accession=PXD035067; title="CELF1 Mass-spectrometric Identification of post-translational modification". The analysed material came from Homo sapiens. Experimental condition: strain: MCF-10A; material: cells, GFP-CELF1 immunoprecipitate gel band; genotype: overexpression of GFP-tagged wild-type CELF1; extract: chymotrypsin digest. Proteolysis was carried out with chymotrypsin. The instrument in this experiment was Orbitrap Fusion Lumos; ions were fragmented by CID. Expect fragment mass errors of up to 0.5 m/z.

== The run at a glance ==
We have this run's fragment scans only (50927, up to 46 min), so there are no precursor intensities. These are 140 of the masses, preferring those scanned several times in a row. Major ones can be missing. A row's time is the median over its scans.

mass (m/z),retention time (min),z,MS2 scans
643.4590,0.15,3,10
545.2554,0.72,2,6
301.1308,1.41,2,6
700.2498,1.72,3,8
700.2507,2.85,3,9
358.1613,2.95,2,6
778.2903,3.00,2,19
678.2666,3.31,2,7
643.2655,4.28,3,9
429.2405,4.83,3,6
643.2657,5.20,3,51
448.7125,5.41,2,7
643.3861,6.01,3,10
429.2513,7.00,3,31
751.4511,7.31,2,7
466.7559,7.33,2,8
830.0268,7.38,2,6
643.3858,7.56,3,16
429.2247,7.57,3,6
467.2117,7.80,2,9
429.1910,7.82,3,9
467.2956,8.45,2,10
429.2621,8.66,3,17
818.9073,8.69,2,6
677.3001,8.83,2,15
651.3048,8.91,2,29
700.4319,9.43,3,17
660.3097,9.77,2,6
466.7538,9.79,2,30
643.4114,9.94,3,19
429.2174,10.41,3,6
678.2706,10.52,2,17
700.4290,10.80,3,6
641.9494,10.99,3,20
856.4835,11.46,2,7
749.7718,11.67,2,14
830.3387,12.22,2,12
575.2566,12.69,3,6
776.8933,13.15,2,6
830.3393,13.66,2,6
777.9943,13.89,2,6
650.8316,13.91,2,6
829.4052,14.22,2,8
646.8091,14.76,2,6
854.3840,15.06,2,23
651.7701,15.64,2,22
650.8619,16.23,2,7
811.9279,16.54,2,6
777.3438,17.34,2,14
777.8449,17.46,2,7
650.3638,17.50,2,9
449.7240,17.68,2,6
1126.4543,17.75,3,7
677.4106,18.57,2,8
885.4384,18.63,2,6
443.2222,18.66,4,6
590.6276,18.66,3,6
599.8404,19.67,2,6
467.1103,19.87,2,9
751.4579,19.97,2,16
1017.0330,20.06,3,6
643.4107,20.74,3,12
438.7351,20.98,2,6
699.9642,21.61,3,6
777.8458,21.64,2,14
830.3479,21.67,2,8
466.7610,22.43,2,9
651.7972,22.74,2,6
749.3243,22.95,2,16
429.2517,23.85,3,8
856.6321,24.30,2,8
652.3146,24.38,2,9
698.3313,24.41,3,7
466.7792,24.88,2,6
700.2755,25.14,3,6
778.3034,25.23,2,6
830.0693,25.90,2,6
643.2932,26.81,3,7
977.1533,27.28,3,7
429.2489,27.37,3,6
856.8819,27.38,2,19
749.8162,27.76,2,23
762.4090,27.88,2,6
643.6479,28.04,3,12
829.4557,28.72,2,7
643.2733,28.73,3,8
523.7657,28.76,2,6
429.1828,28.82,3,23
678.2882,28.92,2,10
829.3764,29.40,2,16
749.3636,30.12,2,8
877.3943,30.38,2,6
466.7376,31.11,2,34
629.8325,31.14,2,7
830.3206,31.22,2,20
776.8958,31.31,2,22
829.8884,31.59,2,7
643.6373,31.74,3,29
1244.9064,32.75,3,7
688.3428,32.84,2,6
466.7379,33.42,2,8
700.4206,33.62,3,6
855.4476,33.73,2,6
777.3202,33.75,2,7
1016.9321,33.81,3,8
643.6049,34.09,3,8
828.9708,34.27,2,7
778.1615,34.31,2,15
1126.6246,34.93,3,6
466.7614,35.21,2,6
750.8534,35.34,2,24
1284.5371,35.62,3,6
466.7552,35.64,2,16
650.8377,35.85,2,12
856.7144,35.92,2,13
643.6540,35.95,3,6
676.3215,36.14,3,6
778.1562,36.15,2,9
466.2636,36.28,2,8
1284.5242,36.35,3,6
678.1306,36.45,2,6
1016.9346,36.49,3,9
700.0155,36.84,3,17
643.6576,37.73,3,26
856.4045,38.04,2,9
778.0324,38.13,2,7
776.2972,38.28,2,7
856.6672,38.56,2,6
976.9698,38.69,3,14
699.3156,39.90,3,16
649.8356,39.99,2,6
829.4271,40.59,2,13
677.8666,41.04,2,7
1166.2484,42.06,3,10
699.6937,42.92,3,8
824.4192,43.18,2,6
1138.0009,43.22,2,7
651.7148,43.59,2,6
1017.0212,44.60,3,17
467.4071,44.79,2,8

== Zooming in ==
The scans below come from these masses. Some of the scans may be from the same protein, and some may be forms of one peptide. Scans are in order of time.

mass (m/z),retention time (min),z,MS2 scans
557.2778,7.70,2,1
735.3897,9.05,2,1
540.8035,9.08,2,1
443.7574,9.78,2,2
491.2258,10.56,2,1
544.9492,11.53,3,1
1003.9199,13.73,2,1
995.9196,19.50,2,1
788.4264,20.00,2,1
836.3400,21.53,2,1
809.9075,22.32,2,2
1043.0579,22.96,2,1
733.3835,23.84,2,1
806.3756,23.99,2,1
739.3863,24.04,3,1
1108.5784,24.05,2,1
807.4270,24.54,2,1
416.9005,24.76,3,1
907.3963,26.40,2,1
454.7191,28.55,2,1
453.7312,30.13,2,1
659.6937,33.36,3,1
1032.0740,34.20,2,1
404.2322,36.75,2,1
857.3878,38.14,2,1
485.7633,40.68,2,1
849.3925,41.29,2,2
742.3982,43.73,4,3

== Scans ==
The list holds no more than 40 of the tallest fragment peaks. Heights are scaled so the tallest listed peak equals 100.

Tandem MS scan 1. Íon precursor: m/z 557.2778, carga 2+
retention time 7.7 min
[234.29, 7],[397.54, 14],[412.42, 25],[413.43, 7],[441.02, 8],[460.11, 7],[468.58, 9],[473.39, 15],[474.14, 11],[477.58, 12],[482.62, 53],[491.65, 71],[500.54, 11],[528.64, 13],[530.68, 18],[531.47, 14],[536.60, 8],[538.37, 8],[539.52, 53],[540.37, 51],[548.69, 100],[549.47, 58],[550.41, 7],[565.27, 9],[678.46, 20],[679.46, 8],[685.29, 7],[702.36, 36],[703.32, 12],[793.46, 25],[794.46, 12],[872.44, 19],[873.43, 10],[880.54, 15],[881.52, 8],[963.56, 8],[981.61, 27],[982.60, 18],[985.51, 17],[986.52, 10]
Peptide matches: {"KLGIHEDSTN": "99%"}
Annotated peaks:
[234.29, 7] y2,[397.54, 14] b7(2+),[412.42, 25] b4,[413.43, 7] b4 M+1,[441.02, 8] b8(2+),[460.11, 7] ?,[468.58, 9] ?,[473.39, 15] ?,[474.14, 11] ?,[477.58, 12] ?,[482.62, 53] ?,[491.65, 71] b9(2+),[500.54, 11] ?,[528.64, 13] ?,[530.68, 18] ?,[531.47, 14] ?,[536.60, 8] ?,[538.37, 8] ?,[539.52, 53] ?,[540.37, 51] ?,[548.69, 100] prec-H2O(2+),[549.47, 58] ?,[550.41, 7] ?,[565.27, 9] y5,[678.46, 20] b6,[679.46, 8] b6 M+1,[685.29, 7] y6-NH3,[702.36, 36] y6,[703.32, 12] y6 M+1,[793.46, 25] b7,[794.46, 12] b7 M+1,[872.44, 19] y8,[873.43, 10] y8 M+1,[880.54, 15] b8,[881.52, 8] b8 M+1,[963.56, 8] b9-H2O,[981.61, 27] b9,[982.60, 18] b9 M+1,[985.51, 17] y9,[986.52, 10] y9 M+1

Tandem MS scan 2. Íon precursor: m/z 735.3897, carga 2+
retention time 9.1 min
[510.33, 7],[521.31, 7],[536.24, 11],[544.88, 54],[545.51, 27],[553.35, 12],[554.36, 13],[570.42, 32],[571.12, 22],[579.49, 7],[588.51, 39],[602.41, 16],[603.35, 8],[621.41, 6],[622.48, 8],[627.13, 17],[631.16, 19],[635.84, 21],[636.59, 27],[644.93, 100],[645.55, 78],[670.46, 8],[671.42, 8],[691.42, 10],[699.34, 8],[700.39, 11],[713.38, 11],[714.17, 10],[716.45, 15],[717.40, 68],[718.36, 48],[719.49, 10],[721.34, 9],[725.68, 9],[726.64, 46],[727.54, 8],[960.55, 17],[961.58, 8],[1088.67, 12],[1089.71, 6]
Peptide matches: {"VSRMKETQKSIY": "90%"}
Annotated peaks:
[510.33, 7] y4,[521.31, 7] ?,[536.24, 11] ?,[544.88, 54] b9(2+),[545.51, 27] ?,[553.35, 12] ?,[554.36, 13] ?,[570.42, 32] ?,[571.12, 22] ?,[579.49, 7] ?,[588.51, 39] b10(2+),[602.41, 16] b5,[603.35, 8] b5 M+1,[621.41, 6] y5-NH3,[622.48, 8] ?,[627.13, 17] ?,[631.16, 19] ?,[635.84, 21] ?,[636.59, 27] ?,[644.93, 100] b11(2+),[645.55, 78] ?,[670.46, 8] ?,[671.42, 8] ?,[691.42, 10] ?,[699.34, 8] ?,[700.39, 11] ?,[713.38, 11] b6-H2O,[714.17, 10] ?,[716.45, 15] ?,[717.40, 68] ?,[718.36, 48] ?,[719.49, 10] ?,[721.34, 9] y6-H2O,[725.68, 9] ?,[726.64, 46] prec-H2O(2+),[727.54, 8] ?,[960.55, 17] b8,[961.58, 8] b8 M+1,[1088.67, 12] b9,[1089.71, 6] b9 M+1

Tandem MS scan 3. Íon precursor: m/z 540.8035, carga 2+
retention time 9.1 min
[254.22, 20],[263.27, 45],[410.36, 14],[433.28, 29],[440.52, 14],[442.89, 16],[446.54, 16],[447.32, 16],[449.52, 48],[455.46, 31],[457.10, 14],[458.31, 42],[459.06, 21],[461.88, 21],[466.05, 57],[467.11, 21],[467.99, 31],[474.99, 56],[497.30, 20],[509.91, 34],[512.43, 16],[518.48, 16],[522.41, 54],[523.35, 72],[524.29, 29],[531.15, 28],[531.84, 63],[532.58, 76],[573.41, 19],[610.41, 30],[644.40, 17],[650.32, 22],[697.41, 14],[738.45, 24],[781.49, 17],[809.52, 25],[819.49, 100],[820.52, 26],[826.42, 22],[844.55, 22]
Peptide matches: {"GTIAKSGTKAF": "99%"}
Annotated peaks:
[254.22, 20] b3-H2O,[263.27, 45] ?,[410.36, 14] ?,[433.28, 29] ?,[440.52, 14] ?,[442.89, 16] ?,[446.54, 16] ?,[447.32, 16] ?,[449.52, 48] ?,[455.46, 31] ?,[457.10, 14] ?,[458.31, 42] b10(2+),[459.06, 21] ?,[461.88, 21] y9(2+),[466.05, 57] ?,[467.11, 21] ?,[467.99, 31] ?,[474.99, 56] ?,[497.30, 20] ?,[509.91, 34] ?,[512.43, 16] y10(2+),[518.48, 16] ?,[522.41, 54] ?,[523.35, 72] y5,[524.29, 29] y5 M+1,[531.15, 28] ?,[531.84, 63] prec-H2O(2+),[532.58, 76] ?,[573.41, 19] ?,[610.41, 30] y6,[644.40, 17] ?,[650.32, 22] ?,[697.41, 14] ?,[738.45, 24] y7,[781.49, 17] ?,[809.52, 25] y8,[819.49, 100] ?,[820.52, 26] ?,[826.42, 22] ?,[844.55, 22] b9

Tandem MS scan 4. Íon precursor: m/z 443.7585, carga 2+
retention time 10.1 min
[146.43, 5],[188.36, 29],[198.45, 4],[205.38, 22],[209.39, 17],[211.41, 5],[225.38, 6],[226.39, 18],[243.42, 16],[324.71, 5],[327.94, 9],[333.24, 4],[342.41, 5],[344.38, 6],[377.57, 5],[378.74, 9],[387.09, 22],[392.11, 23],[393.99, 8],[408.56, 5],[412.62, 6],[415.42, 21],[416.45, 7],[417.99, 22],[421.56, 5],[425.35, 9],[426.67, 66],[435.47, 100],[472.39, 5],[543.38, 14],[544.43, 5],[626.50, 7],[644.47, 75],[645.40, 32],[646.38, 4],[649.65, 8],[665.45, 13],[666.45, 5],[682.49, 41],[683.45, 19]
Peptide matches: {"NKTKPIW": "99%"}
Annotated peaks:
[146.43, 5] ?,[188.36, 29] ?,[198.45, 4] ?,[205.38, 22] y1,[209.39, 17] ?,[211.41, 5] ?,[225.38, 6] b2-H2O,[226.39, 18] b2-NH3,[243.42, 16] b2,[324.71, 5] ?,[327.94, 9] ?,[333.24, 4] ?,[342.41, 5] ?,[344.38, 6] b3,[377.57, 5] ?,[378.74, 9] ?,[387.09, 22] y6(2+),[392.11, 23] ?,[393.99, 8] ?,[408.56, 5] ?,[412.62, 6] ?,[415.42, 21] y3,[416.45, 7] y3 M+1,[417.99, 22] ?,[421.56, 5] ?,[425.35, 9] ?,[426.67, 66] ?,[435.47, 100] ?,[472.39, 5] b4,[543.38, 14] y4,[544.43, 5] y4 M+1,[626.50, 7] y5-H2O,[644.47, 75] y5,[645.40, 32] y5 M+1,[646.38, 4] ?,[649.65, 8] ?,[665.45, 13] b6-NH3,[666.45, 5] b6-NH3 M+1,[682.49, 41] b6,[683.45, 19] b6 M+1

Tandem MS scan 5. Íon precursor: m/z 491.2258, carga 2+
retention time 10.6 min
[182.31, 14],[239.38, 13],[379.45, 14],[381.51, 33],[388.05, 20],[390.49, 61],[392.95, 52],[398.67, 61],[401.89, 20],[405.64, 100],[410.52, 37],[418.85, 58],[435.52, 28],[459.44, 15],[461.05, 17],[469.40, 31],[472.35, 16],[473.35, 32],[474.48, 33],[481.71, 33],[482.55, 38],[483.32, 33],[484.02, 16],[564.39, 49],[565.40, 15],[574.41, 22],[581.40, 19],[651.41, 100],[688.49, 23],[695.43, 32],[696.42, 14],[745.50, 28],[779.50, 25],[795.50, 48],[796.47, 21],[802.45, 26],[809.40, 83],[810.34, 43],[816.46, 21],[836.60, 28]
Peptide matches: {"TANMERIM[Oxidation]": "98%"}
Annotated peaks:
[182.31, 14] ?,[239.38, 13] ?,[379.45, 14] ?,[381.51, 33] ?,[388.05, 20] ?,[390.49, 61] ?,[392.95, 52] ?,[398.67, 61] ?,[401.89, 20] ?,[405.64, 100] y6(2+),[410.52, 37] ?,[418.85, 58] ?,[435.52, 28] y3,[459.44, 15] ?,[461.05, 17] ?,[469.40, 31] ?,[472.35, 16] ?,[473.35, 32] ?,[474.48, 33] ?,[481.71, 33] ?,[482.55, 38] prec-H2O(2+),[483.32, 33] ?,[484.02, 16] ?,[564.39, 49] y4,[565.40, 15] y4 M+1,[574.41, 22] ?,[581.40, 19] ?,[651.41, 100] ?,[688.49, 23] ?,[695.43, 32] y5,[696.42, 14] y5 M+1,[745.50, 28] ?,[779.50, 25] ?,[795.50, 48] ?,[796.47, 21] ?,[802.45, 26] ?,[809.40, 83] y6,[810.34, 43] y6 M+1,[816.46, 21] b7,[836.60, 28] ?

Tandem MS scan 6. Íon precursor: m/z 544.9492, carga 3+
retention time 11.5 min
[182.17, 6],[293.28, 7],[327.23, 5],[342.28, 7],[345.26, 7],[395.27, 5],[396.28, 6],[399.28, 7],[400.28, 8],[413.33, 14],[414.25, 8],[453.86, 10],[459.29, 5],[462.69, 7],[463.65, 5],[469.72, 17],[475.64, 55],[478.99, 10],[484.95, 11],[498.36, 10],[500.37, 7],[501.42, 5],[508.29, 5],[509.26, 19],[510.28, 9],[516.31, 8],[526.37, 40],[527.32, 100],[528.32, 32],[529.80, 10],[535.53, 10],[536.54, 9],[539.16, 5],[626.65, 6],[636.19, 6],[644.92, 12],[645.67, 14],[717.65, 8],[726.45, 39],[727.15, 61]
Peptide matches: {"VSRMKETQKSIYY": "90%"}
Annotated peaks:
[182.17, 6] y1,[293.28, 7] ?,[327.23, 5] y2-H2O,[342.28, 7] ?,[345.26, 7] y2,[395.27, 5] ?,[396.28, 6] ?,[399.28, 7] ?,[400.28, 8] ?,[413.33, 14] ?,[414.25, 8] ?,[453.86, 10] ?,[459.29, 5] ?,[462.69, 7] ?,[463.65, 5] ?,[469.72, 17] ?,[475.64, 55] ?,[478.99, 10] ?,[484.95, 11] b12(3+),[498.36, 10] ?,[500.37, 7] ?,[501.42, 5] ?,[508.29, 5] ?,[509.26, 19] ?,[510.28, 9] ?,[516.31, 8] y8(2+),[526.37, 40] ?,[527.32, 100] ?,[528.32, 32] ?,[529.80, 10] ?,[535.53, 10] ?,[536.54, 9] ?,[539.16, 5] prec-H2O(3+),[626.65, 6] ?,[636.19, 6] ?,[644.92, 12] b11(2+),[645.67, 14] y10(2+),[717.65, 8] b12-H2O(2+),[726.45, 39] b12(2+),[727.15, 61] ?

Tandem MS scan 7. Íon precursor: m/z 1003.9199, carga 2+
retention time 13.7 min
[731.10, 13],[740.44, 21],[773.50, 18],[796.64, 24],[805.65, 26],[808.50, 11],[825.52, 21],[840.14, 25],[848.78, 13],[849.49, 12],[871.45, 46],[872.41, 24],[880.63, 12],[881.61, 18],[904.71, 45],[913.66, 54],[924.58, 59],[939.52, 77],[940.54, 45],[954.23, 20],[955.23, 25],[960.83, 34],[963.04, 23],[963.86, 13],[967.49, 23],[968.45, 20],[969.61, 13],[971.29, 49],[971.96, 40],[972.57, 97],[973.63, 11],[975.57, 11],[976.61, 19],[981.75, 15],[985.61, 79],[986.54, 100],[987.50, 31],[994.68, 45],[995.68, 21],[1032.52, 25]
Peptide matches: {"RYHTSQSGDEM[Oxidation]TSLSEY": "90%"}
Annotated peaks:
[731.10, 13] ?,[740.44, 21] ?,[773.50, 18] b6,[796.64, 24] ?,[805.65, 26] ?,[808.50, 11] ?,[825.52, 21] ?,[840.14, 25] ?,[848.78, 13] ?,[849.49, 12] ?,[871.45, 46] ?,[872.41, 24] ?,[880.63, 12] ?,[881.61, 18] ?,[904.71, 45] ?,[913.66, 54] ?,[924.58, 59] ?,[939.52, 77] ?,[940.54, 45] ?,[954.23, 20] ?,[955.23, 25] ?,[960.83, 34] ?,[963.04, 23] ?,[963.86, 13] ?,[967.49, 23] ?,[968.45, 20] ?,[969.61, 13] ?,[971.29, 49] ?,[971.96, 40] ?,[972.57, 97] ?,[973.63, 11] ?,[975.57, 11] y8,[976.61, 19] ?,[981.75, 15] ?,[985.61, 79] ?,[986.54, 100] ?,[987.50, 31] ?,[994.68, 45] prec-H2O(2+),[995.68, 21] ?,[1032.52, 25] b9

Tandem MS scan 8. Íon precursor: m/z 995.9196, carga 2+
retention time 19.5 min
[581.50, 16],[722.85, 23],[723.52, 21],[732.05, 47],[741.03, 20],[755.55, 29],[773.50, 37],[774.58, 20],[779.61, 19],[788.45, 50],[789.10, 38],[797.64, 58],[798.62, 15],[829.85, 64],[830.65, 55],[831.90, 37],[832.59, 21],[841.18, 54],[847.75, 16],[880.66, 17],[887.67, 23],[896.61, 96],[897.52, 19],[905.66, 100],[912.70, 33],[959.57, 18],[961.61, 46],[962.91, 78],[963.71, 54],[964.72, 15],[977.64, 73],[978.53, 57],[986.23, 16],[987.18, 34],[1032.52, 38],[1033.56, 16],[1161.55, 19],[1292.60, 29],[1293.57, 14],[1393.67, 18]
Relative to scan 7, this peptide measures about 16.00 Da lighter. The peaks in common include scan 7's b6 and b9. Shifted by that mass: scan 7's y8 to 959.57.
Peptide matches: {"RYHTSQSGDEMTSLSEY": "99%"}
Annotated peaks:
[581.50, 16] b10(2+),[722.85, 23] ?,[723.52, 21] ?,[732.05, 47] ?,[741.03, 20] b13(2+),[755.55, 29] b6-H2O,[773.50, 37] b6,[774.58, 20] b6 M+1,[779.61, 19] ?,[788.45, 50] ?,[789.10, 38] ?,[797.64, 58] b14(2+),[798.62, 15] ?,[829.85, 64] ?,[830.65, 55] ?,[831.90, 37] ?,[832.59, 21] a7,[841.18, 54] b15(2+),[847.75, 16] ?,[880.66, 17] ?,[887.67, 23] ?,[896.61, 96] ?,[897.52, 19] ?,[905.66, 100] b16(2+),[912.70, 33] ?,[959.57, 18] y8,[961.61, 46] ?,[962.91, 78] ?,[963.71, 54] ?,[964.72, 15] ?,[977.64, 73] ?,[978.53, 57] ?,[986.23, 16] ?,[987.18, 34] prec-H2O(2+),[1032.52, 38] b9,[1033.56, 16] b9 M+1,[1161.55, 19] b10,[1292.60, 29] b11,[1293.57, 14] b11 M+1,[1393.67, 18] b12

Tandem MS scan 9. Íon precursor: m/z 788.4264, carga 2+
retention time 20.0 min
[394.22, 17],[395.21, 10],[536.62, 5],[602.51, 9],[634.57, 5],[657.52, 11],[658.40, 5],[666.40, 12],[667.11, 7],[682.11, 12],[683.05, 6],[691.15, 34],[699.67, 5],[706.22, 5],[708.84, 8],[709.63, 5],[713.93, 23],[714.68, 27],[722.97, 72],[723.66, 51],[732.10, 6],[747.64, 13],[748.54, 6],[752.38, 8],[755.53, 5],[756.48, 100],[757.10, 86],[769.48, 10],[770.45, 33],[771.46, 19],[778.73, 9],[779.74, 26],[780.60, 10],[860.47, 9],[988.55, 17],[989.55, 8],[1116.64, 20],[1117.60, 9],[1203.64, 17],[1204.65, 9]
Peptide matches: {"NISREM[Oxidation]LQQSKIL": "99%"}
Annotated peaks:
[394.22, 17] ?,[395.21, 10] ?,[536.62, 5] ?,[602.51, 9] b10(2+),[634.57, 5] ?,[657.52, 11] ?,[658.40, 5] ?,[666.40, 12] ?,[667.11, 7] ?,[682.11, 12] ?,[683.05, 6] ?,[691.15, 34] ?,[699.67, 5] ?,[706.22, 5] ?,[708.84, 8] ?,[709.63, 5] ?,[713.93, 23] ?,[714.68, 27] ?,[722.97, 72] b12(2+),[723.66, 51] ?,[732.10, 6] ?,[747.64, 13] ?,[748.54, 6] ?,[752.38, 8] ?,[755.53, 5] ?,[756.48, 100] ?,[757.10, 86] ?,[769.48, 10] ?,[770.45, 33] ?,[771.46, 19] ?,[778.73, 9] ?,[779.74, 26] prec-H2O(2+),[780.60, 10] ?,[860.47, 9] b7,[988.55, 17] b8,[989.55, 8] b8 M+1,[1116.64, 20] b9,[1117.60, 9] b9 M+1,[1203.64, 17] b10,[1204.65, 9] b10 M+1

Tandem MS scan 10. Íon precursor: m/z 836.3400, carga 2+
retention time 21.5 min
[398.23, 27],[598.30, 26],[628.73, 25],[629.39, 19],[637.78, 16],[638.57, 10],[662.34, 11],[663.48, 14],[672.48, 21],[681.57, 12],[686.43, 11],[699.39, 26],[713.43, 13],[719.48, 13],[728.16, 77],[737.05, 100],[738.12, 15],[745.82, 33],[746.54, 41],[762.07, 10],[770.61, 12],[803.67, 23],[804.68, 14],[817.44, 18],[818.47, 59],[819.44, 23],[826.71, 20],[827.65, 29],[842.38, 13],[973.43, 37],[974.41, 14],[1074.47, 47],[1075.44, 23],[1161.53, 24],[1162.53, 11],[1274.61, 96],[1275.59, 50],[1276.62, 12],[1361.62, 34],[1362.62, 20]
Compared with scan 8, this peptide measures about 319.16 Da lighter. Shifted by that mass, divided by the ion's charge: scan 8's b9 to 713.43 (b7 here), b10 to 842.38 (b8 here), b11 to 973.43 (b9 here), b14(2+) to 637.78 (b12(2+) here), b15(2+) to 681.57 (b13(2+) here).
Peptide matches: {"HTSQSGDEMTSLSEY": "99%"}
Annotated peaks:
[398.23, 27] y3,[598.30, 26] y5 or b6,[628.73, 25] ?,[629.39, 19] ?,[637.78, 16] b12(2+),[638.57, 10] ?,[662.34, 11] ?,[663.48, 14] ?,[672.48, 21] ?,[681.57, 12] b13(2+),[686.43, 11] ?,[699.39, 26] y6,[713.43, 13] b7,[719.48, 13] ?,[728.16, 77] ?,[737.05, 100] ?,[738.12, 15] ?,[745.82, 33] b14(2+),[746.54, 41] ?,[762.07, 10] ?,[770.61, 12] ?,[803.67, 23] ?,[804.68, 14] ?,[817.44, 18] ?,[818.47, 59] ?,[819.44, 23] ?,[826.71, 20] ?,[827.65, 29] prec-H2O(2+),[842.38, 13] b8,[973.43, 37] b9,[974.41, 14] b9 M+1,[1074.47, 47] y9,[1075.44, 23] y9 M+1,[1161.53, 24] b11,[1162.53, 11] b11 M+1,[1274.61, 96] b12,[1275.59, 50] b12 M+1,[1276.62, 12] ?,[1361.62, 34] b13,[1362.62, 20] b13 M+1

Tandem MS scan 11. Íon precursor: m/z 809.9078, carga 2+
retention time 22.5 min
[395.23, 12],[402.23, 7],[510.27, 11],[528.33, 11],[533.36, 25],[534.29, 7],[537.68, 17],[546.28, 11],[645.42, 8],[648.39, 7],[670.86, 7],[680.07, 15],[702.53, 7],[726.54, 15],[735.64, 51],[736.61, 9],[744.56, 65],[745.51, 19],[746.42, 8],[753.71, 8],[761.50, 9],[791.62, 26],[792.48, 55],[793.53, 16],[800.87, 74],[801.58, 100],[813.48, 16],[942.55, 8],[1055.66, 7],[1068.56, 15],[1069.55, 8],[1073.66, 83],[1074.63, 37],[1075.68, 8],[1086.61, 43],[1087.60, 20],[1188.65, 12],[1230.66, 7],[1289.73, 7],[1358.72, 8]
Peptide matches: {"ESLTDPSKLDSGKEL": "99%"}
Annotated peaks:
[395.23, 12] ?,[402.23, 7] ?,[510.27, 11] ?,[528.33, 11] b5-H2O,[533.36, 25] y5,[534.29, 7] y5 M+1,[537.68, 17] y10(2+),[546.28, 11] b5,[645.42, 8] y12(2+),[648.39, 7] y6,[670.86, 7] b13-H2O(2+),[680.07, 15] b13(2+),[702.53, 7] ?,[726.54, 15] ?,[735.64, 51] ?,[736.61, 9] ?,[744.56, 65] b14(2+),[745.51, 19] ?,[746.42, 8] ?,[753.71, 8] ?,[761.50, 9] y7,[791.62, 26] ?,[792.48, 55] ?,[793.53, 16] ?,[800.87, 74] prec-H2O(2+),[801.58, 100] ?,[813.48, 16] ?,[942.55, 8] ?,[1055.66, 7] y10-H2O,[1068.56, 15] b10-H2O,[1069.55, 8] ?,[1073.66, 83] y10,[1074.63, 37] y10 M+1,[1075.68, 8] ?,[1086.61, 43] b10,[1087.60, 20] b10 M+1,[1188.65, 12] y11,[1230.66, 7] b12,[1289.73, 7] y12,[1358.72, 8] b13

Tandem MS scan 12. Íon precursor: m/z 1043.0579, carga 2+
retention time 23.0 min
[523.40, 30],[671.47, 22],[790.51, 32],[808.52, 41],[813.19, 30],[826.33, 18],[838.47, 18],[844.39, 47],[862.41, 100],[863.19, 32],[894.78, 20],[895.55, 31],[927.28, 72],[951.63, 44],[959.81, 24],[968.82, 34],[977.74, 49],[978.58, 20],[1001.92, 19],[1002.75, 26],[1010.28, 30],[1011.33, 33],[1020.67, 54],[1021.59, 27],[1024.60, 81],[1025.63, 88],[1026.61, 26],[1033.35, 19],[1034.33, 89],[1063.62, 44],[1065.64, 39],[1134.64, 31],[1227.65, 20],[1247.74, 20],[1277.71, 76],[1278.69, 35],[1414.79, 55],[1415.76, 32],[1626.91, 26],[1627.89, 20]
Peptide matches: {"MAKKHLEINPDHPIVETL": "99%"}
Annotated peaks:
[523.40, 30] ?,[671.47, 22] y6,[790.51, 32] y7-H2O,[808.52, 41] y7,[813.19, 30] b14(2+),[826.33, 18] ?,[838.47, 18] b7,[844.39, 47] ?,[862.41, 100] ?,[863.19, 32] ?,[894.78, 20] ?,[895.55, 31] ?,[927.28, 72] b16(2+),[951.63, 44] b8,[959.81, 24] ?,[968.82, 34] ?,[977.74, 49] y17(2+) or b17(2+),[978.58, 20] ?,[1001.92, 19] ?,[1002.75, 26] ?,[1010.28, 30] ?,[1011.33, 33] ?,[1020.67, 54] y9,[1021.59, 27] y9 M+1,[1024.60, 81] ?,[1025.63, 88] ?,[1026.61, 26] ?,[1033.35, 19] ?,[1034.33, 89] prec-H2O(2+),[1063.62, 44] ?,[1065.64, 39] b9,[1134.64, 31] y10,[1227.65, 20] ?,[1247.74, 20] y11,[1277.71, 76] b11,[1278.69, 35] b11 M+1,[1414.79, 55] b12,[1415.76, 32] b12 M+1,[1626.91, 26] y14,[1627.89, 20] y14 M+1

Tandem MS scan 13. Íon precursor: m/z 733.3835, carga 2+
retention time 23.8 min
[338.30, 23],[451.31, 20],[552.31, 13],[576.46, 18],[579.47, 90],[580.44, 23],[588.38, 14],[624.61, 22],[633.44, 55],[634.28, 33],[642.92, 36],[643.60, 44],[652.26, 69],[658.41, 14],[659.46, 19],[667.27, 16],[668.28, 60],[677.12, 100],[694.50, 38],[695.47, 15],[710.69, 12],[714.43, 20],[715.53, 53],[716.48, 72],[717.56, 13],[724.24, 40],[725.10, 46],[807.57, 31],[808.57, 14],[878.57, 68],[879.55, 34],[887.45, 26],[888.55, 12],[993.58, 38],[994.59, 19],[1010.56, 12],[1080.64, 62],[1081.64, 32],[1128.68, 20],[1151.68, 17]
Peptide matches: {"ISNASDALDKIRY": "99%"}
Annotated peaks:
[338.30, 23] y2,[451.31, 20] y3,[552.31, 13] ?,[576.46, 18] y10(2+),[579.47, 90] y4,[580.44, 23] y4 M+1,[588.38, 14] b6,[624.61, 22] y11-H2O(2+),[633.44, 55] y11(2+),[634.28, 33] ?,[642.92, 36] b12(2+),[643.60, 44] ?,[652.26, 69] ?,[658.41, 14] ?,[659.46, 19] b7,[667.27, 16] ?,[668.28, 60] ?,[677.12, 100] y12(2+),[694.50, 38] y5,[695.47, 15] y5 M+1,[710.69, 12] ?,[714.43, 20] ?,[715.53, 53] ?,[716.48, 72] ?,[717.56, 13] ?,[724.24, 40] prec-H2O(2+),[725.10, 46] ?,[807.57, 31] y6,[808.57, 14] y6 M+1,[878.57, 68] y7,[879.55, 34] y7 M+1,[887.45, 26] b9,[888.55, 12] b9 M+1,[993.58, 38] y8,[994.59, 19] y8 M+1,[1010.56, 12] ?,[1080.64, 62] y9,[1081.64, 32] y9 M+1,[1128.68, 20] b11,[1151.68, 17] y10

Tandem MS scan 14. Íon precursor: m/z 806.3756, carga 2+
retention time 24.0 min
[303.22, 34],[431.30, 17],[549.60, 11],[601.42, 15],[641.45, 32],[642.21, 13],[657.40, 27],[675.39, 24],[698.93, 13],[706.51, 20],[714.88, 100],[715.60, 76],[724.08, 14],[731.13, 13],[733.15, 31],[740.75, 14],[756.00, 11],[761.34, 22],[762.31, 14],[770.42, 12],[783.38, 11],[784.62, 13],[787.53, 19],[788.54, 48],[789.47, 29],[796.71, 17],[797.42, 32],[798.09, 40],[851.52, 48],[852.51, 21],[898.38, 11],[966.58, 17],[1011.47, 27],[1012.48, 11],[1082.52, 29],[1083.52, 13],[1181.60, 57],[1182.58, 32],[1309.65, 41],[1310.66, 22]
Peptide matches: {"TNDWEDHLAVKHF": "99%"}
Annotated peaks:
[303.22, 34] y2 or a3,[431.30, 17] y3,[549.60, 11] ?,[601.42, 15] y5,[641.45, 32] y10(2+),[642.21, 13] ?,[657.40, 27] ?,[675.39, 24] ?,[698.93, 13] y11(2+),[706.51, 20] ?,[714.88, 100] ?,[715.60, 76] ?,[724.08, 14] b12(2+),[731.13, 13] ?,[733.15, 31] ?,[740.75, 14] ?,[756.00, 11] y12(2+),[761.34, 22] b6,[762.31, 14] b6 M+1,[770.42, 12] ?,[783.38, 11] ?,[784.62, 13] ?,[787.53, 19] ?,[788.54, 48] ?,[789.47, 29] ?,[796.71, 17] ?,[797.42, 32] prec-H2O(2+),[798.09, 40] ?,[851.52, 48] y7,[852.51, 21] y7 M+1,[898.38, 11] b7,[966.58, 17] y8,[1011.47, 27] b8,[1012.48, 11] b8 M+1,[1082.52, 29] b9,[1083.52, 13] b9 M+1,[1181.60, 57] b10,[1182.58, 32] b10 M+1,[1309.65, 41] b11,[1310.66, 22] b11 M+1

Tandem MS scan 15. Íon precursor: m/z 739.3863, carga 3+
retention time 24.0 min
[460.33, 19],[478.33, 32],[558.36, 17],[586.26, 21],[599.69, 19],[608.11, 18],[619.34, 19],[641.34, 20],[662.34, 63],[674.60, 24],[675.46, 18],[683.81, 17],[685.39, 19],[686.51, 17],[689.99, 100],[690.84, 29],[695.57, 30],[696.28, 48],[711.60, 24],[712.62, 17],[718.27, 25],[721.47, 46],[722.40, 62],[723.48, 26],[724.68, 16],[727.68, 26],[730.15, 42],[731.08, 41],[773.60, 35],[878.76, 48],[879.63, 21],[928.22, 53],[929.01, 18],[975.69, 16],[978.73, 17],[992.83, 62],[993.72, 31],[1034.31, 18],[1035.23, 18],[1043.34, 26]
Peptide matches: {"MMAKKHLEINPDHPIVETL": "90%"}
Annotated peaks:
[460.33, 19] ?,[478.33, 32] ?,[558.36, 17] ?,[586.26, 21] ?,[599.69, 19] ?,[608.11, 18] ?,[619.34, 19] b16(3+),[641.34, 20] ?,[662.34, 63] b17(3+),[674.60, 24] ?,[675.46, 18] ?,[683.81, 17] ?,[685.39, 19] ?,[686.51, 17] ?,[689.99, 100] ?,[690.84, 29] ?,[695.57, 30] ?,[696.28, 48] ?,[711.60, 24] ?,[712.62, 17] ?,[718.27, 25] ?,[721.47, 46] ?,[722.40, 62] ?,[723.48, 26] ?,[724.68, 16] ?,[727.68, 26] ?,[730.15, 42] ?,[731.08, 41] ?,[773.60, 35] b13(2+),[878.76, 48] b15(2+),[879.63, 21] ?,[928.22, 53] b16(2+),[929.01, 18] ?,[975.69, 16] ?,[978.73, 17] ?,[992.83, 62] b17(2+),[993.72, 31] ?,[1034.31, 18] ?,[1035.23, 18] ?,[1043.34, 26] y18(2+) or b18(2+)

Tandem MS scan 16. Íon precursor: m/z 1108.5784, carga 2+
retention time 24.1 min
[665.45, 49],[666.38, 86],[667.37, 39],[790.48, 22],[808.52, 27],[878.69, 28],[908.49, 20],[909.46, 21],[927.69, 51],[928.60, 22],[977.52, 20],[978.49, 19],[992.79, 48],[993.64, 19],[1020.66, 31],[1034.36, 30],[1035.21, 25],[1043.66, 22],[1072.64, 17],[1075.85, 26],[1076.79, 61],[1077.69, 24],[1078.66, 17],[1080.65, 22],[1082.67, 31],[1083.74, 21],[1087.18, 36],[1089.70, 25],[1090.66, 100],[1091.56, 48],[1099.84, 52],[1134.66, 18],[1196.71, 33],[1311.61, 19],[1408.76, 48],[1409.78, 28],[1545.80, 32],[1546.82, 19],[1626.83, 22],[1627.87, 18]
Against scan 12, the neutral mass is about 131.04 Da heavier. Shared peaks include scan 12's y7, y9, y10 and y14. Moved by the same mass, divided by the ion's charge: that scan's b8 to 1082.67 (b9 here), b9 to 1196.71 (b10 here), b11 to 1408.76 (b12 here), b12 to 1545.80 (b13 here), b16(2+) to 992.79 (b17(2+) here).
Peptide matches: {"MMAKKHLEINPDHPIVETL": "99%"}
Annotated peaks:
[665.45, 49] ?,[666.38, 86] ?,[667.37, 39] ?,[790.48, 22] y7-H2O,[808.52, 27] y7,[878.69, 28] ?,[908.49, 20] ?,[909.46, 21] ?,[927.69, 51] ?,[928.60, 22] ?,[977.52, 20] y17(2+),[978.49, 19] ?,[992.79, 48] b17(2+),[993.64, 19] ?,[1020.66, 31] y9,[1034.36, 30] ?,[1035.21, 25] ?,[1043.66, 22] ?,[1072.64, 17] ?,[1075.85, 26] ?,[1076.79, 61] ?,[1077.69, 24] ?,[1078.66, 17] ?,[1080.65, 22] ?,[1082.67, 31] b9,[1083.74, 21] b9 M+1,[1087.18, 36] ?,[1089.70, 25] ?,[1090.66, 100] ?,[1091.56, 48] ?,[1099.84, 52] prec-H2O(2+),[1134.66, 18] y10,[1196.71, 33] b10,[1311.61, 19] ?,[1408.76, 48] b12,[1409.78, 28] b12 M+1,[1545.80, 32] b13,[1546.82, 19] b13 M+1,[1626.83, 22] y14,[1627.87, 18] y14 M+1

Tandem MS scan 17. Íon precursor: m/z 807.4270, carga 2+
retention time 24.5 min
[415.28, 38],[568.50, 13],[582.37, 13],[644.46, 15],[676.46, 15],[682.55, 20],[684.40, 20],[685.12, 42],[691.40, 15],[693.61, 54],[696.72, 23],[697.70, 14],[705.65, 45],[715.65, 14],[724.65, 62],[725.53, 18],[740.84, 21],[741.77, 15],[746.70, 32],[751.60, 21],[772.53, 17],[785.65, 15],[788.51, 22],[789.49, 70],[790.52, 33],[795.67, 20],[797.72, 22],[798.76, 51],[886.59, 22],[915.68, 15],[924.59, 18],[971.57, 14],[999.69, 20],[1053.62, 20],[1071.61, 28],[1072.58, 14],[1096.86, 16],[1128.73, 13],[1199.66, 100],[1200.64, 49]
Against scan 4, this peptide measures about 727.34 Da heavier. Recurring here: that scan's y3 and y5. Moved by the same mass: that scan's b3 to 1071.61 (b9 here), b4 to 1199.66 (b10 here).
Peptide matches: {"IDQEELNKTKPIW": "99%"}
Annotated peaks:
[415.28, 38] y3,[568.50, 13] ?,[582.37, 13] ?,[644.46, 15] y5,[676.46, 15] ?,[682.55, 20] ?,[684.40, 20] ?,[685.12, 42] ?,[691.40, 15] ?,[693.61, 54] y11(2+),[696.72, 23] ?,[697.70, 14] ?,[705.65, 45] b12(2+),[715.65, 14] ?,[724.65, 62] ?,[725.53, 18] ?,[740.84, 21] ?,[741.77, 15] ?,[746.70, 32] ?,[751.60, 21] ?,[772.53, 17] y6,[785.65, 15] ?,[788.51, 22] ?,[789.49, 70] ?,[790.52, 33] ?,[795.67, 20] ?,[797.72, 22] ?,[798.76, 51] prec-H2O(2+),[886.59, 22] y7,[915.68, 15] ?,[924.59, 18] ?,[971.57, 14] ?,[999.69, 20] y8,[1053.62, 20] b9-H2O,[1071.61, 28] b9,[1072.58, 14] b9 M+1,[1096.86, 16] ?,[1128.73, 13] y9,[1199.66, 100] b10,[1200.64, 49] b10 M+1

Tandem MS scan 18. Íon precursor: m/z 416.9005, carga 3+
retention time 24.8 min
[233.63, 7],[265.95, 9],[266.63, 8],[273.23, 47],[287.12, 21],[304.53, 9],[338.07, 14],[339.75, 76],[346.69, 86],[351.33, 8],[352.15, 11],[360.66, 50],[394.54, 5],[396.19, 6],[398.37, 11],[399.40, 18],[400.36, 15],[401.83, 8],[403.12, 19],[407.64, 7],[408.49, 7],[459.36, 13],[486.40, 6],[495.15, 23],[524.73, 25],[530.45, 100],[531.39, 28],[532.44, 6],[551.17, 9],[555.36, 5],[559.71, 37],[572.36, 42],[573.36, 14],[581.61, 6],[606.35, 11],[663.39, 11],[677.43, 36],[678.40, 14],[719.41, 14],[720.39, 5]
Peptide matches: {"SNKEIFLREL": "99%"}
Annotated peaks:
[233.63, 7] ?,[265.95, 9] y4(2+),[266.63, 8] ?,[273.23, 47] ?,[287.12, 21] b5(2+),[304.53, 9] ?,[338.07, 14] ?,[339.75, 76] ?,[346.69, 86] ?,[351.33, 8] b6-H2O(2+),[352.15, 11] ?,[360.66, 50] b6(2+),[394.54, 5] ?,[396.19, 6] ?,[398.37, 11] ?,[399.40, 18] ?,[400.36, 15] ?,[401.83, 8] ?,[403.12, 19] ?,[407.64, 7] ?,[408.49, 7] ?,[459.36, 13] b4,[486.40, 6] ?,[495.15, 23] b8(2+),[524.73, 25] y8(2+),[530.45, 100] y4,[531.39, 28] y4 M+1,[532.44, 6] ?,[551.17, 9] ?,[555.36, 5] b5-NH3,[559.71, 37] b9(2+),[572.36, 42] b5,[573.36, 14] b5 M+1,[581.61, 6] y9(2+),[606.35, 11] ?,[663.39, 11] ?,[677.43, 36] y5,[678.40, 14] y5 M+1,[719.41, 14] b6,[720.39, 5] b6 M+1

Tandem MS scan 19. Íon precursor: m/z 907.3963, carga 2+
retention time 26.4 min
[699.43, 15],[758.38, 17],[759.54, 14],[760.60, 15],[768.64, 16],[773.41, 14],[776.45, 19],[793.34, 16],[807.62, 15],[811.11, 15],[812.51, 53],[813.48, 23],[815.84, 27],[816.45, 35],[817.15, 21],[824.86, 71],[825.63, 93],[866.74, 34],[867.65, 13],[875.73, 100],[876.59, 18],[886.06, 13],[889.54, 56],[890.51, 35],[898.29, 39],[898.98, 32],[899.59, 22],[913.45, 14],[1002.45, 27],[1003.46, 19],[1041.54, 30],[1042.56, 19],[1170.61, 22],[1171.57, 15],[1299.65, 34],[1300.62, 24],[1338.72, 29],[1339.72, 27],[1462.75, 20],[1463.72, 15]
Peptide matches: {"TRNPDDITQEEYGEF": "99%"}
Annotated peaks:
[699.43, 15] b6,[758.38, 17] ?,[759.54, 14] ?,[760.60, 15] b13(2+),[768.64, 16] ?,[773.41, 14] y6,[776.45, 19] ?,[793.34, 16] ?,[807.62, 15] ?,[811.11, 15] ?,[812.51, 53] b7,[813.48, 23] b7 M+1,[815.84, 27] ?,[816.45, 35] ?,[817.15, 21] ?,[824.86, 71] b14(2+),[825.63, 93] ?,[866.74, 34] ?,[867.65, 13] ?,[875.73, 100] ?,[876.59, 18] ?,[886.06, 13] ?,[889.54, 56] ?,[890.51, 35] ?,[898.29, 39] prec-H2O(2+),[898.98, 32] ?,[899.59, 22] ?,[913.45, 14] b8,[1002.45, 27] y8,[1003.46, 19] y8 M+1,[1041.54, 30] b9,[1042.56, 19] b9 M+1,[1170.61, 22] b10,[1171.57, 15] b10 M+1,[1299.65, 34] b11,[1300.62, 24] b11 M+1,[1338.72, 29] ?,[1339.72, 27] ?,[1462.75, 20] b12,[1463.72, 15] b12 M+1

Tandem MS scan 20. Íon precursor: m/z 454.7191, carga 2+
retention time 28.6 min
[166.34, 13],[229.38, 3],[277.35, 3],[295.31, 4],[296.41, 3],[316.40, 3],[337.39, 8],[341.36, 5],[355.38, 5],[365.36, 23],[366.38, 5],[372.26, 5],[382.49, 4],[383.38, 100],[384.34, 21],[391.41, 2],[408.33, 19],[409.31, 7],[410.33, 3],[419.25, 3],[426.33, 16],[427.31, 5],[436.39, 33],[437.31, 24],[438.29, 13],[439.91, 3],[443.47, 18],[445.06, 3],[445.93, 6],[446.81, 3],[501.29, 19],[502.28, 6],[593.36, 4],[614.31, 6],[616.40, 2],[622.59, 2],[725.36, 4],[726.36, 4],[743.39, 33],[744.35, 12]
Peptide matches: {"SVEGQLEF": "98%"}
Annotated peaks:
[166.34, 13] y1,[229.38, 3] ?,[277.35, 3] ?,[295.31, 4] y2,[296.41, 3] ?,[316.40, 3] b3,[337.39, 8] ?,[341.36, 5] ?,[355.38, 5] ?,[365.36, 23] ?,[366.38, 5] ?,[372.26, 5] ?,[382.49, 4] ?,[383.38, 100] ?,[384.34, 21] ?,[391.41, 2] ?,[408.33, 19] y3,[409.31, 7] y3 M+1,[410.33, 3] ?,[419.25, 3] ?,[426.33, 16] ?,[427.31, 5] ?,[436.39, 33] ?,[437.31, 24] ?,[438.29, 13] ?,[439.91, 3] ?,[443.47, 18] ?,[445.06, 3] ?,[445.93, 6] ?,[446.81, 3] ?,[501.29, 19] b5,[502.28, 6] b5 M+1,[593.36, 4] y5,[614.31, 6] b6,[616.40, 2] ?,[622.59, 2] ?,[725.36, 4] b7-H2O,[726.36, 4] b7-NH3,[743.39, 33] b7,[744.35, 12] b7 M+1

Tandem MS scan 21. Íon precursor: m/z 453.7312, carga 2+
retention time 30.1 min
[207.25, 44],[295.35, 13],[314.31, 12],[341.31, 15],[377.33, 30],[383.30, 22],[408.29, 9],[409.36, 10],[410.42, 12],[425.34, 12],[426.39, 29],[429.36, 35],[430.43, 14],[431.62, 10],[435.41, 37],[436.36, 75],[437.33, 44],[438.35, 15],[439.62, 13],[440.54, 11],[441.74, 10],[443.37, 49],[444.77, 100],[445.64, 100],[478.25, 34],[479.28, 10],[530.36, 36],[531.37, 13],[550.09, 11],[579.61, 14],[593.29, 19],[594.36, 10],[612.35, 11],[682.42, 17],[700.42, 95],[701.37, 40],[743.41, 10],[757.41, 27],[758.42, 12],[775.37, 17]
Peptide matches: {"TIVDTGIGM": "50%", "TLVDTGIGM": "50%"}
The I/L forms fit the peaks equally well.
Annotated peaks (top candidate):
[207.25, 44] y2,[295.35, 13] ?,[314.31, 12] b3,[341.31, 15] ?,[377.33, 30] y4,[383.30, 22] ?,[408.29, 9] ?,[409.36, 10] ?,[410.42, 12] ?,[425.34, 12] ?,[426.39, 29] ?,[429.36, 35] b4,[430.43, 14] b4 M+1,[431.62, 10] ?,[435.41, 37] ?,[436.36, 75] ?,[437.33, 44] ?,[438.35, 15] ?,[439.62, 13] ?,[440.54, 11] ?,[441.74, 10] ?,[443.37, 49] ?,[444.77, 100] prec-H2O(2+),[445.64, 100] ?,[478.25, 34] y5,[479.28, 10] y5 M+1,[530.36, 36] b5,[531.37, 13] b5 M+1,[550.09, 11] ?,[579.61, 14] ?,[593.29, 19] y6,[594.36, 10] y6 M+1,[612.35, 11] ?,[682.42, 17] b7-H2O,[700.42, 95] b7,[701.37, 40] b7 M+1,[743.41, 10] ?,[757.41, 27] b8,[758.42, 12] b8 M+1,[775.37, 17] ?

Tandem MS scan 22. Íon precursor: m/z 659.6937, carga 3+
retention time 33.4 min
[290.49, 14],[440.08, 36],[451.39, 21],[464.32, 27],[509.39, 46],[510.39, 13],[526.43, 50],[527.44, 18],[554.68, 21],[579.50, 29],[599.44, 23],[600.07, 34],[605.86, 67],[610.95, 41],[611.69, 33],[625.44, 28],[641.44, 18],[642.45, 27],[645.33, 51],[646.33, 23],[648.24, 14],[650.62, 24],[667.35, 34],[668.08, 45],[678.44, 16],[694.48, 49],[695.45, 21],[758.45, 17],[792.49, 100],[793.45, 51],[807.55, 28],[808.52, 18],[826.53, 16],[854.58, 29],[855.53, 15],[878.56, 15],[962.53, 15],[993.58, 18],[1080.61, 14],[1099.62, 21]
Compared with scan 13, the neutral mass is about 511.31 Da heavier. The peaks in common include that scan's y3, y4, y5, y6, y7, y8 and y9. Moved by the same mass: that scan's b6 to 1099.62 (b10 here).
Peptide matches: {"LRELISNASDALDKIRY": "99%"}
Annotated peaks:
[290.49, 14] y4(2+),[440.08, 36] y7(2+),[451.39, 21] y3,[464.32, 27] ?,[509.39, 46] ?,[510.39, 13] ?,[526.43, 50] ?,[527.44, 18] ?,[554.68, 21] ?,[579.50, 29] y4,[599.44, 23] b16(3+),[600.07, 34] ?,[605.86, 67] ?,[610.95, 41] ?,[611.69, 33] ?,[625.44, 28] b5,[641.44, 18] ?,[642.45, 27] b12(2+),[645.33, 51] ?,[646.33, 23] ?,[648.24, 14] ?,[650.62, 24] ?,[667.35, 34] ?,[668.08, 45] ?,[678.44, 16] ?,[694.48, 49] y5,[695.45, 21] ?,[758.45, 17] ?,[792.49, 100] ?,[793.45, 51] ?,[807.55, 28] y6,[808.52, 18] ?,[826.53, 16] b7,[854.58, 29] y15(2+),[855.53, 15] ?,[878.56, 15] y7,[962.53, 15] ?,[993.58, 18] y8,[1080.61, 14] y9,[1099.62, 21] b10

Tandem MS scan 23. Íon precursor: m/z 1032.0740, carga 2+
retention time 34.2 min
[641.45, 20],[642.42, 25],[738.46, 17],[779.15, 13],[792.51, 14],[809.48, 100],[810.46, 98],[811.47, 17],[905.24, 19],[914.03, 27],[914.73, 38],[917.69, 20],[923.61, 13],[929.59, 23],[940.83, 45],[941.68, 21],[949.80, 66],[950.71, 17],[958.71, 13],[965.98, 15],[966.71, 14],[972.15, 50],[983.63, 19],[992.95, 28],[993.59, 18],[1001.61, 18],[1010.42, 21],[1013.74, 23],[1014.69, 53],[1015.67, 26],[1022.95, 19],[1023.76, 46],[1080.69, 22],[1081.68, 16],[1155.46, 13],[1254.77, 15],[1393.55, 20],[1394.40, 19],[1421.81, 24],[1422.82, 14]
Peptide matches: {"TKADLINNLGTIAKSGTKAF": "90%"}
Annotated peaks:
[641.45, 20] ?,[642.42, 25] b6,[738.46, 17] y7 or b7-H2O,[779.15, 13] ?,[792.51, 14] y8-NH3,[809.48, 100] y8,[810.46, 98] ?,[811.47, 17] ?,[905.24, 19] ?,[914.03, 27] b18(2+),[914.73, 38] ?,[917.69, 20] y18(2+),[923.61, 13] ?,[929.59, 23] ?,[940.83, 45] ?,[941.68, 21] ?,[949.80, 66] b19(2+),[950.71, 17] ?,[958.71, 13] ?,[965.98, 15] ?,[966.71, 14] b9-NH3,[972.15, 50] ?,[983.63, 19] b9,[992.95, 28] ?,[993.59, 18] ?,[1001.61, 18] ?,[1010.42, 21] ?,[1013.74, 23] ?,[1014.69, 53] ?,[1015.67, 26] ?,[1022.95, 19] ?,[1023.76, 46] ?,[1080.69, 22] y11,[1081.68, 16] y11 M+1,[1155.46, 13] ?,[1254.77, 15] b12,[1393.55, 20] ?,[1394.40, 19] ?,[1421.81, 24] y14,[1422.82, 14] y14 M+1

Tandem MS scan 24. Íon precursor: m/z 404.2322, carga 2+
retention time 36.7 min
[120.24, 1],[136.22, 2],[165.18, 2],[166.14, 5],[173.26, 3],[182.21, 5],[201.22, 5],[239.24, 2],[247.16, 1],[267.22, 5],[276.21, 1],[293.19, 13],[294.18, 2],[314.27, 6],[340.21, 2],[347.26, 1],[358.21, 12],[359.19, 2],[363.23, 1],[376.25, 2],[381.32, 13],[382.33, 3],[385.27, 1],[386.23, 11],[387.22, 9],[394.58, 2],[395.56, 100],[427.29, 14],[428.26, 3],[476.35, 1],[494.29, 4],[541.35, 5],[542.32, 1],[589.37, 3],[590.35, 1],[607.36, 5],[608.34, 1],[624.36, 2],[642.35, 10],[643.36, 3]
Peptide matches: {"SLIINTF": "99%"}
Annotated peaks:
[120.24, 1] ?,[136.22, 2] ?,[165.18, 2] ?,[166.14, 5] y1,[173.26, 3] a2,[182.21, 5] ?,[201.22, 5] b2,[239.24, 2] ?,[247.16, 1] ?,[267.22, 5] y2,[276.21, 1] ?,[293.19, 13] ?,[294.18, 2] ?,[314.27, 6] b3,[340.21, 2] ?,[347.26, 1] ?,[358.21, 12] ?,[359.19, 2] ?,[363.23, 1] ?,[376.25, 2] ?,[381.32, 13] y3,[382.33, 3] y3 M+1,[385.27, 1] ?,[386.23, 11] ?,[387.22, 9] ?,[394.58, 2] ?,[395.56, 100] prec-H2O(2+),[427.29, 14] b4,[428.26, 3] b4 M+1,[476.35, 1] ?,[494.29, 4] y4,[541.35, 5] b5,[542.32, 1] b5 M+1,[589.37, 3] y5-H2O,[590.35, 1] ?,[607.36, 5] y5,[608.34, 1] y5 M+1,[624.36, 2] ?,[642.35, 10] b6,[643.36, 3] b6 M+1

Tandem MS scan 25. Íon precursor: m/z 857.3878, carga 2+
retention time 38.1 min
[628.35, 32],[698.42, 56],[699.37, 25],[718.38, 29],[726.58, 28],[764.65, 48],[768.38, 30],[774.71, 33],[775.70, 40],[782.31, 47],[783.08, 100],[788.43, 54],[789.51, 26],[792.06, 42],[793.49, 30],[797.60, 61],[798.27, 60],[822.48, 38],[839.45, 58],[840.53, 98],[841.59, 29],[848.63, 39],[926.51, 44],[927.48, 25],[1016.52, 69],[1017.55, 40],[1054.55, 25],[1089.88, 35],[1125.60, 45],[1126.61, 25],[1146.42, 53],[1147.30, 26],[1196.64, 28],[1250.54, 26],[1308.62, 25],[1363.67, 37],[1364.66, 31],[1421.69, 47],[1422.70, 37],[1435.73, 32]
Peptide matches: {"M[Oxidation]EALQAGADISM[Oxidation]IGQF": "90%"}
Annotated peaks:
[628.35, 32] ?,[698.42, 56] y6,[699.37, 25] ?,[718.38, 29] ?,[726.58, 28] ?,[764.65, 48] ?,[768.38, 30] ?,[774.71, 33] ?,[775.70, 40] ?,[782.31, 47] ?,[783.08, 100] ?,[788.43, 54] b8,[789.51, 26] b8 M+1,[792.06, 42] ?,[793.49, 30] y7-H2O,[797.60, 61] ?,[798.27, 60] ?,[822.48, 38] ?,[839.45, 58] ?,[840.53, 98] ?,[841.59, 29] ?,[848.63, 39] prec-H2O(2+),[926.51, 44] y8,[927.48, 25] y8 M+1,[1016.52, 69] b10,[1017.55, 40] b10 M+1,[1054.55, 25] y10,[1089.88, 35] ?,[1125.60, 45] y11,[1126.61, 25] y11 M+1,[1146.42, 53] ?,[1147.30, 26] ?,[1196.64, 28] ?,[1250.54, 26] b12,[1308.62, 25] ?,[1363.67, 37] b13,[1364.66, 31] b13 M+1,[1421.69, 47] ?,[1422.70, 37] ?,[1435.73, 32] ?

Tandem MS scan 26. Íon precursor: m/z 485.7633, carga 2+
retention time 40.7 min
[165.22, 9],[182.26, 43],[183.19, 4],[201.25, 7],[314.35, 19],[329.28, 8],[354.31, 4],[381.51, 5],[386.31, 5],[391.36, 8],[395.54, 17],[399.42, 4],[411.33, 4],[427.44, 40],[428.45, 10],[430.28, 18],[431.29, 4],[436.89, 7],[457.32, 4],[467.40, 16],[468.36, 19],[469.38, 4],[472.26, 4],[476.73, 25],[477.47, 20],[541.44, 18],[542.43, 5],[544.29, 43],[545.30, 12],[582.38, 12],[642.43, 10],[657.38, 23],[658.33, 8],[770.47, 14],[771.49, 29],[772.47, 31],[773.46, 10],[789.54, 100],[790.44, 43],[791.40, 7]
Against scan 24, the neutral mass is about 163.06 Da heavier. Shared peaks include scan 24's b2, b3, b4, b5 and b6. Moved by the same mass: scan 24's y1 to 329.28 (y2 here), y2 to 430.28 (y3 here), y3 to 544.29 (y4 here), y4 to 657.38 (y5 here), y5 to 770.47 (y6 here).
Peptide matches: {"SLIINTFY": "99%"}
Annotated peaks:
[165.22, 9] ?,[182.26, 43] y1,[183.19, 4] ?,[201.25, 7] b2,[314.35, 19] b3,[329.28, 8] y2,[354.31, 4] ?,[381.51, 5] ?,[386.31, 5] ?,[391.36, 8] ?,[395.54, 17] ?,[399.42, 4] a4,[411.33, 4] ?,[427.44, 40] b4,[428.45, 10] b4 M+1,[430.28, 18] y3,[431.29, 4] y3 M+1,[436.89, 7] ?,[457.32, 4] ?,[467.40, 16] ?,[468.36, 19] ?,[469.38, 4] ?,[472.26, 4] ?,[476.73, 25] prec-H2O(2+),[477.47, 20] ?,[541.44, 18] b5,[542.43, 5] b5 M+1,[544.29, 43] y4,[545.30, 12] y4 M+1,[582.38, 12] ?,[642.43, 10] b6,[657.38, 23] y5,[658.33, 8] y5 M+1,[770.47, 14] y6,[771.49, 29] b7-H2O,[772.47, 31] b7-NH3,[773.46, 10] b7-NH3 M+1,[789.54, 100] b7,[790.44, 43] b7 M+1,[791.40, 7] ?

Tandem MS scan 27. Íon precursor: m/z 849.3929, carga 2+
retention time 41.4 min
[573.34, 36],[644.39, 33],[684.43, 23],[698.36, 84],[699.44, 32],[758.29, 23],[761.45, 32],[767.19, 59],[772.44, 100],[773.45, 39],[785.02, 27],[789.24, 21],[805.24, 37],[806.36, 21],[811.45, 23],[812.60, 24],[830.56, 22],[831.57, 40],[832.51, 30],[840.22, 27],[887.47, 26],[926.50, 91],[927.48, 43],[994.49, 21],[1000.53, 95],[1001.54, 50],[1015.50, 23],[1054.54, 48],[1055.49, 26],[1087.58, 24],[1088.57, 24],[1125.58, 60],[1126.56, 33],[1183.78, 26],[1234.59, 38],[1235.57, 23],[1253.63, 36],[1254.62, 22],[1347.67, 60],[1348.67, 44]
Compared with scan 25, the neutral mass is about 15.99 Da lighter. Shared peaks include that scan's y6, y8, y10 and y11. Moved by the same mass: that scan's b8 to 772.44, b10 to 1000.53, b12 to 1234.59, b13 to 1347.67.
Peptide matches: {"MEALQAGADISM[Oxidation]IGQF": "99%"}
Annotated peaks:
[573.34, 36] b5,[644.39, 33] b6,[684.43, 23] b7-NH3,[698.36, 84] y6,[699.44, 32] y6 M+1,[758.29, 23] ?,[761.45, 32] ?,[767.19, 59] ?,[772.44, 100] b8,[773.45, 39] b8 M+1,[785.02, 27] ?,[789.24, 21] ?,[805.24, 37] ?,[806.36, 21] ?,[811.45, 23] y7,[812.60, 24] ?,[830.56, 22] ?,[831.57, 40] ?,[832.51, 30] ?,[840.22, 27] prec-H2O(2+),[887.47, 26] b9,[926.50, 91] y8,[927.48, 43] y8 M+1,[994.49, 21] ?,[1000.53, 95] b10,[1001.54, 50] b10 M+1,[1015.50, 23] ?,[1054.54, 48] y10,[1055.49, 26] y10 M+1,[1087.58, 24] b11,[1088.57, 24] ?,[1125.58, 60] y11,[1126.56, 33] y11 M+1,[1183.78, 26] ?,[1234.59, 38] b12,[1235.57, 23] ?,[1253.63, 36] y12,[1254.62, 22] y12 M+1,[1347.67, 60] b13,[1348.67, 44] b13 M+1

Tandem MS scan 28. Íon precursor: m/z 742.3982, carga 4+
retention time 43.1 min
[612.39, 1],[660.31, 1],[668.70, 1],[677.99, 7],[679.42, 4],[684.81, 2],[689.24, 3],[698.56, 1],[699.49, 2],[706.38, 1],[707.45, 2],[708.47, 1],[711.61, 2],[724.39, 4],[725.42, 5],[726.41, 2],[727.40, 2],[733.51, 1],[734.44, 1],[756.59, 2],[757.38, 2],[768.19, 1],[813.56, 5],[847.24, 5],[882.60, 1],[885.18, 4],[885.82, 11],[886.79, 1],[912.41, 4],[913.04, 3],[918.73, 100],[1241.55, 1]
Peptide matches: {"TIVDTGIGM[Oxidation]TKADLINNLGTIAKSGTKAF": "45%", "TLVDTGIGM[Oxidation]TKADLINNLGTIAKSGTKAF": "45%"}
The I/L forms fit the peaks equally well.
Annotated peaks (top candidate):
[612.39, 1] ?,[660.31, 1] ?,[668.70, 1] ?,[677.99, 7] ?,[679.42, 4] ?,[684.81, 2] ?,[689.24, 3] ?,[698.56, 1] ?,[699.49, 2] ?,[706.38, 1] ?,[707.45, 2] ?,[708.47, 1] ?,[711.61, 2] ?,[724.39, 4] ?,[725.42, 5] ?,[726.41, 2] ?,[727.40, 2] ?,[733.51, 1] ?,[734.44, 1] ?,[756.59, 2] ?,[757.38, 2] ?,[768.19, 1] ?,[813.56, 5] ?,[847.24, 5] ?,[882.60, 1] ?,[885.18, 4] y26(3+),[885.82, 11] ?,[886.79, 1] ?,[912.41, 4] ?,[913.04, 3] ?,[918.73, 100] ?,[1241.55, 1] ?

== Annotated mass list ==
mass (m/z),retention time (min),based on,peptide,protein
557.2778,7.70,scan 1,KLGIHEDSTN,HSP90AB1
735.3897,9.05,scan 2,VSRMKETQKSIY,HSP90AB1
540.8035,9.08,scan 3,GTIAKSGTKAF,HSP90AB1 (or a close relative)
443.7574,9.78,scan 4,NKTKPIW,HSP90AB1 (or a close relative)
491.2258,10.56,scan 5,TANMERIM[Oxidation],HSP90AB1 (or a close relative)
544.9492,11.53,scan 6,VSRMKETQKSIYY,HSP90AB1
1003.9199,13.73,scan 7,RYHTSQSGDEM[Oxidation]TSLSEY,HSP90AB1
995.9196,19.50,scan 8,RYHTSQSGDEMTSLSEY,HSP90AB1
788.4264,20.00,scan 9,NISREM[Oxidation]LQQSKIL,HSP90AB1 (or a close relative)
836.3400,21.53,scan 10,HTSQSGDEMTSLSEY,HSP90AB1
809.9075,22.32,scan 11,ESLTDPSKLDSGKEL,HSP90AB1 (or a close relative)
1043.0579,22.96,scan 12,MAKKHLEINPDHPIVETL,HSP90AB1
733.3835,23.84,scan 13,ISNASDALDKIRY,HSP90AB1 (or a close relative)
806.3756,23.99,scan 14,TNDWEDHLAVKHF,HSP90AB1 (or a close relative)
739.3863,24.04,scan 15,MMAKKHLEINPDHPIVETL,HSP90AB1
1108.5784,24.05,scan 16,MMAKKHLEINPDHPIVETL,HSP90AB1
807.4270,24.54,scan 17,IDQEELNKTKPIW,HSP90AB1 (or a close relative)
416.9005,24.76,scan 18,SNKEIFLREL,HSP90AB1 (or a close relative)
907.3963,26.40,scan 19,TRNPDDITQEEYGEF,HSP90AB1
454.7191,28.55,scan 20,SVEGQLEF,HSP90AB1 (or a close relative)
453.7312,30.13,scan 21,TIVDTGIGM (I or L uncertain),HSP90AB1 (or a close relative)
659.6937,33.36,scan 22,LRELISNASDALDKIRY,HSP90AB1
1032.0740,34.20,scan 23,TKADLINNLGTIAKSGTKAF,HSP90AB1 (or a close relative)
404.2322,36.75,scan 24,SLIINTF,HSP90AB1 (or a close relative)
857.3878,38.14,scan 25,M[Oxidation]EALQAGADISM[Oxidation]IGQF,HSP90AB1 (or a close relative)
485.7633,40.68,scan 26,SLIINTFY,HSP90AB1 (or a close relative)
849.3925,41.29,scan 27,MEALQAGADISM[Oxidation]IGQF,HSP90AB1 (or a close relative)
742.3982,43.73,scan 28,TIVDTGIGM[Oxidation]TKADLINNLGTIAKSGTKAF (I or L uncertain),HSP90AB1 (or a close relative)

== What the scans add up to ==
- Scans 1, 2, 3, 4, 5, 6, 7, 8, 9, 10, 11, 12, 13, 14, 15, 16, 17, 18, 19, 20, 21, 22, 23, 24, 25, 26, 27 and 28: 25 peptides of Heat shock protein HSP 90-beta (HSP90AB1, P08238). These scans cover residues 26-71, 85-129, 277-304, 309-329, 389-401, 438-447, 456-485, 599-606 and 620-638 of its 724 residues. 16 of the peptides could also come from a close relative.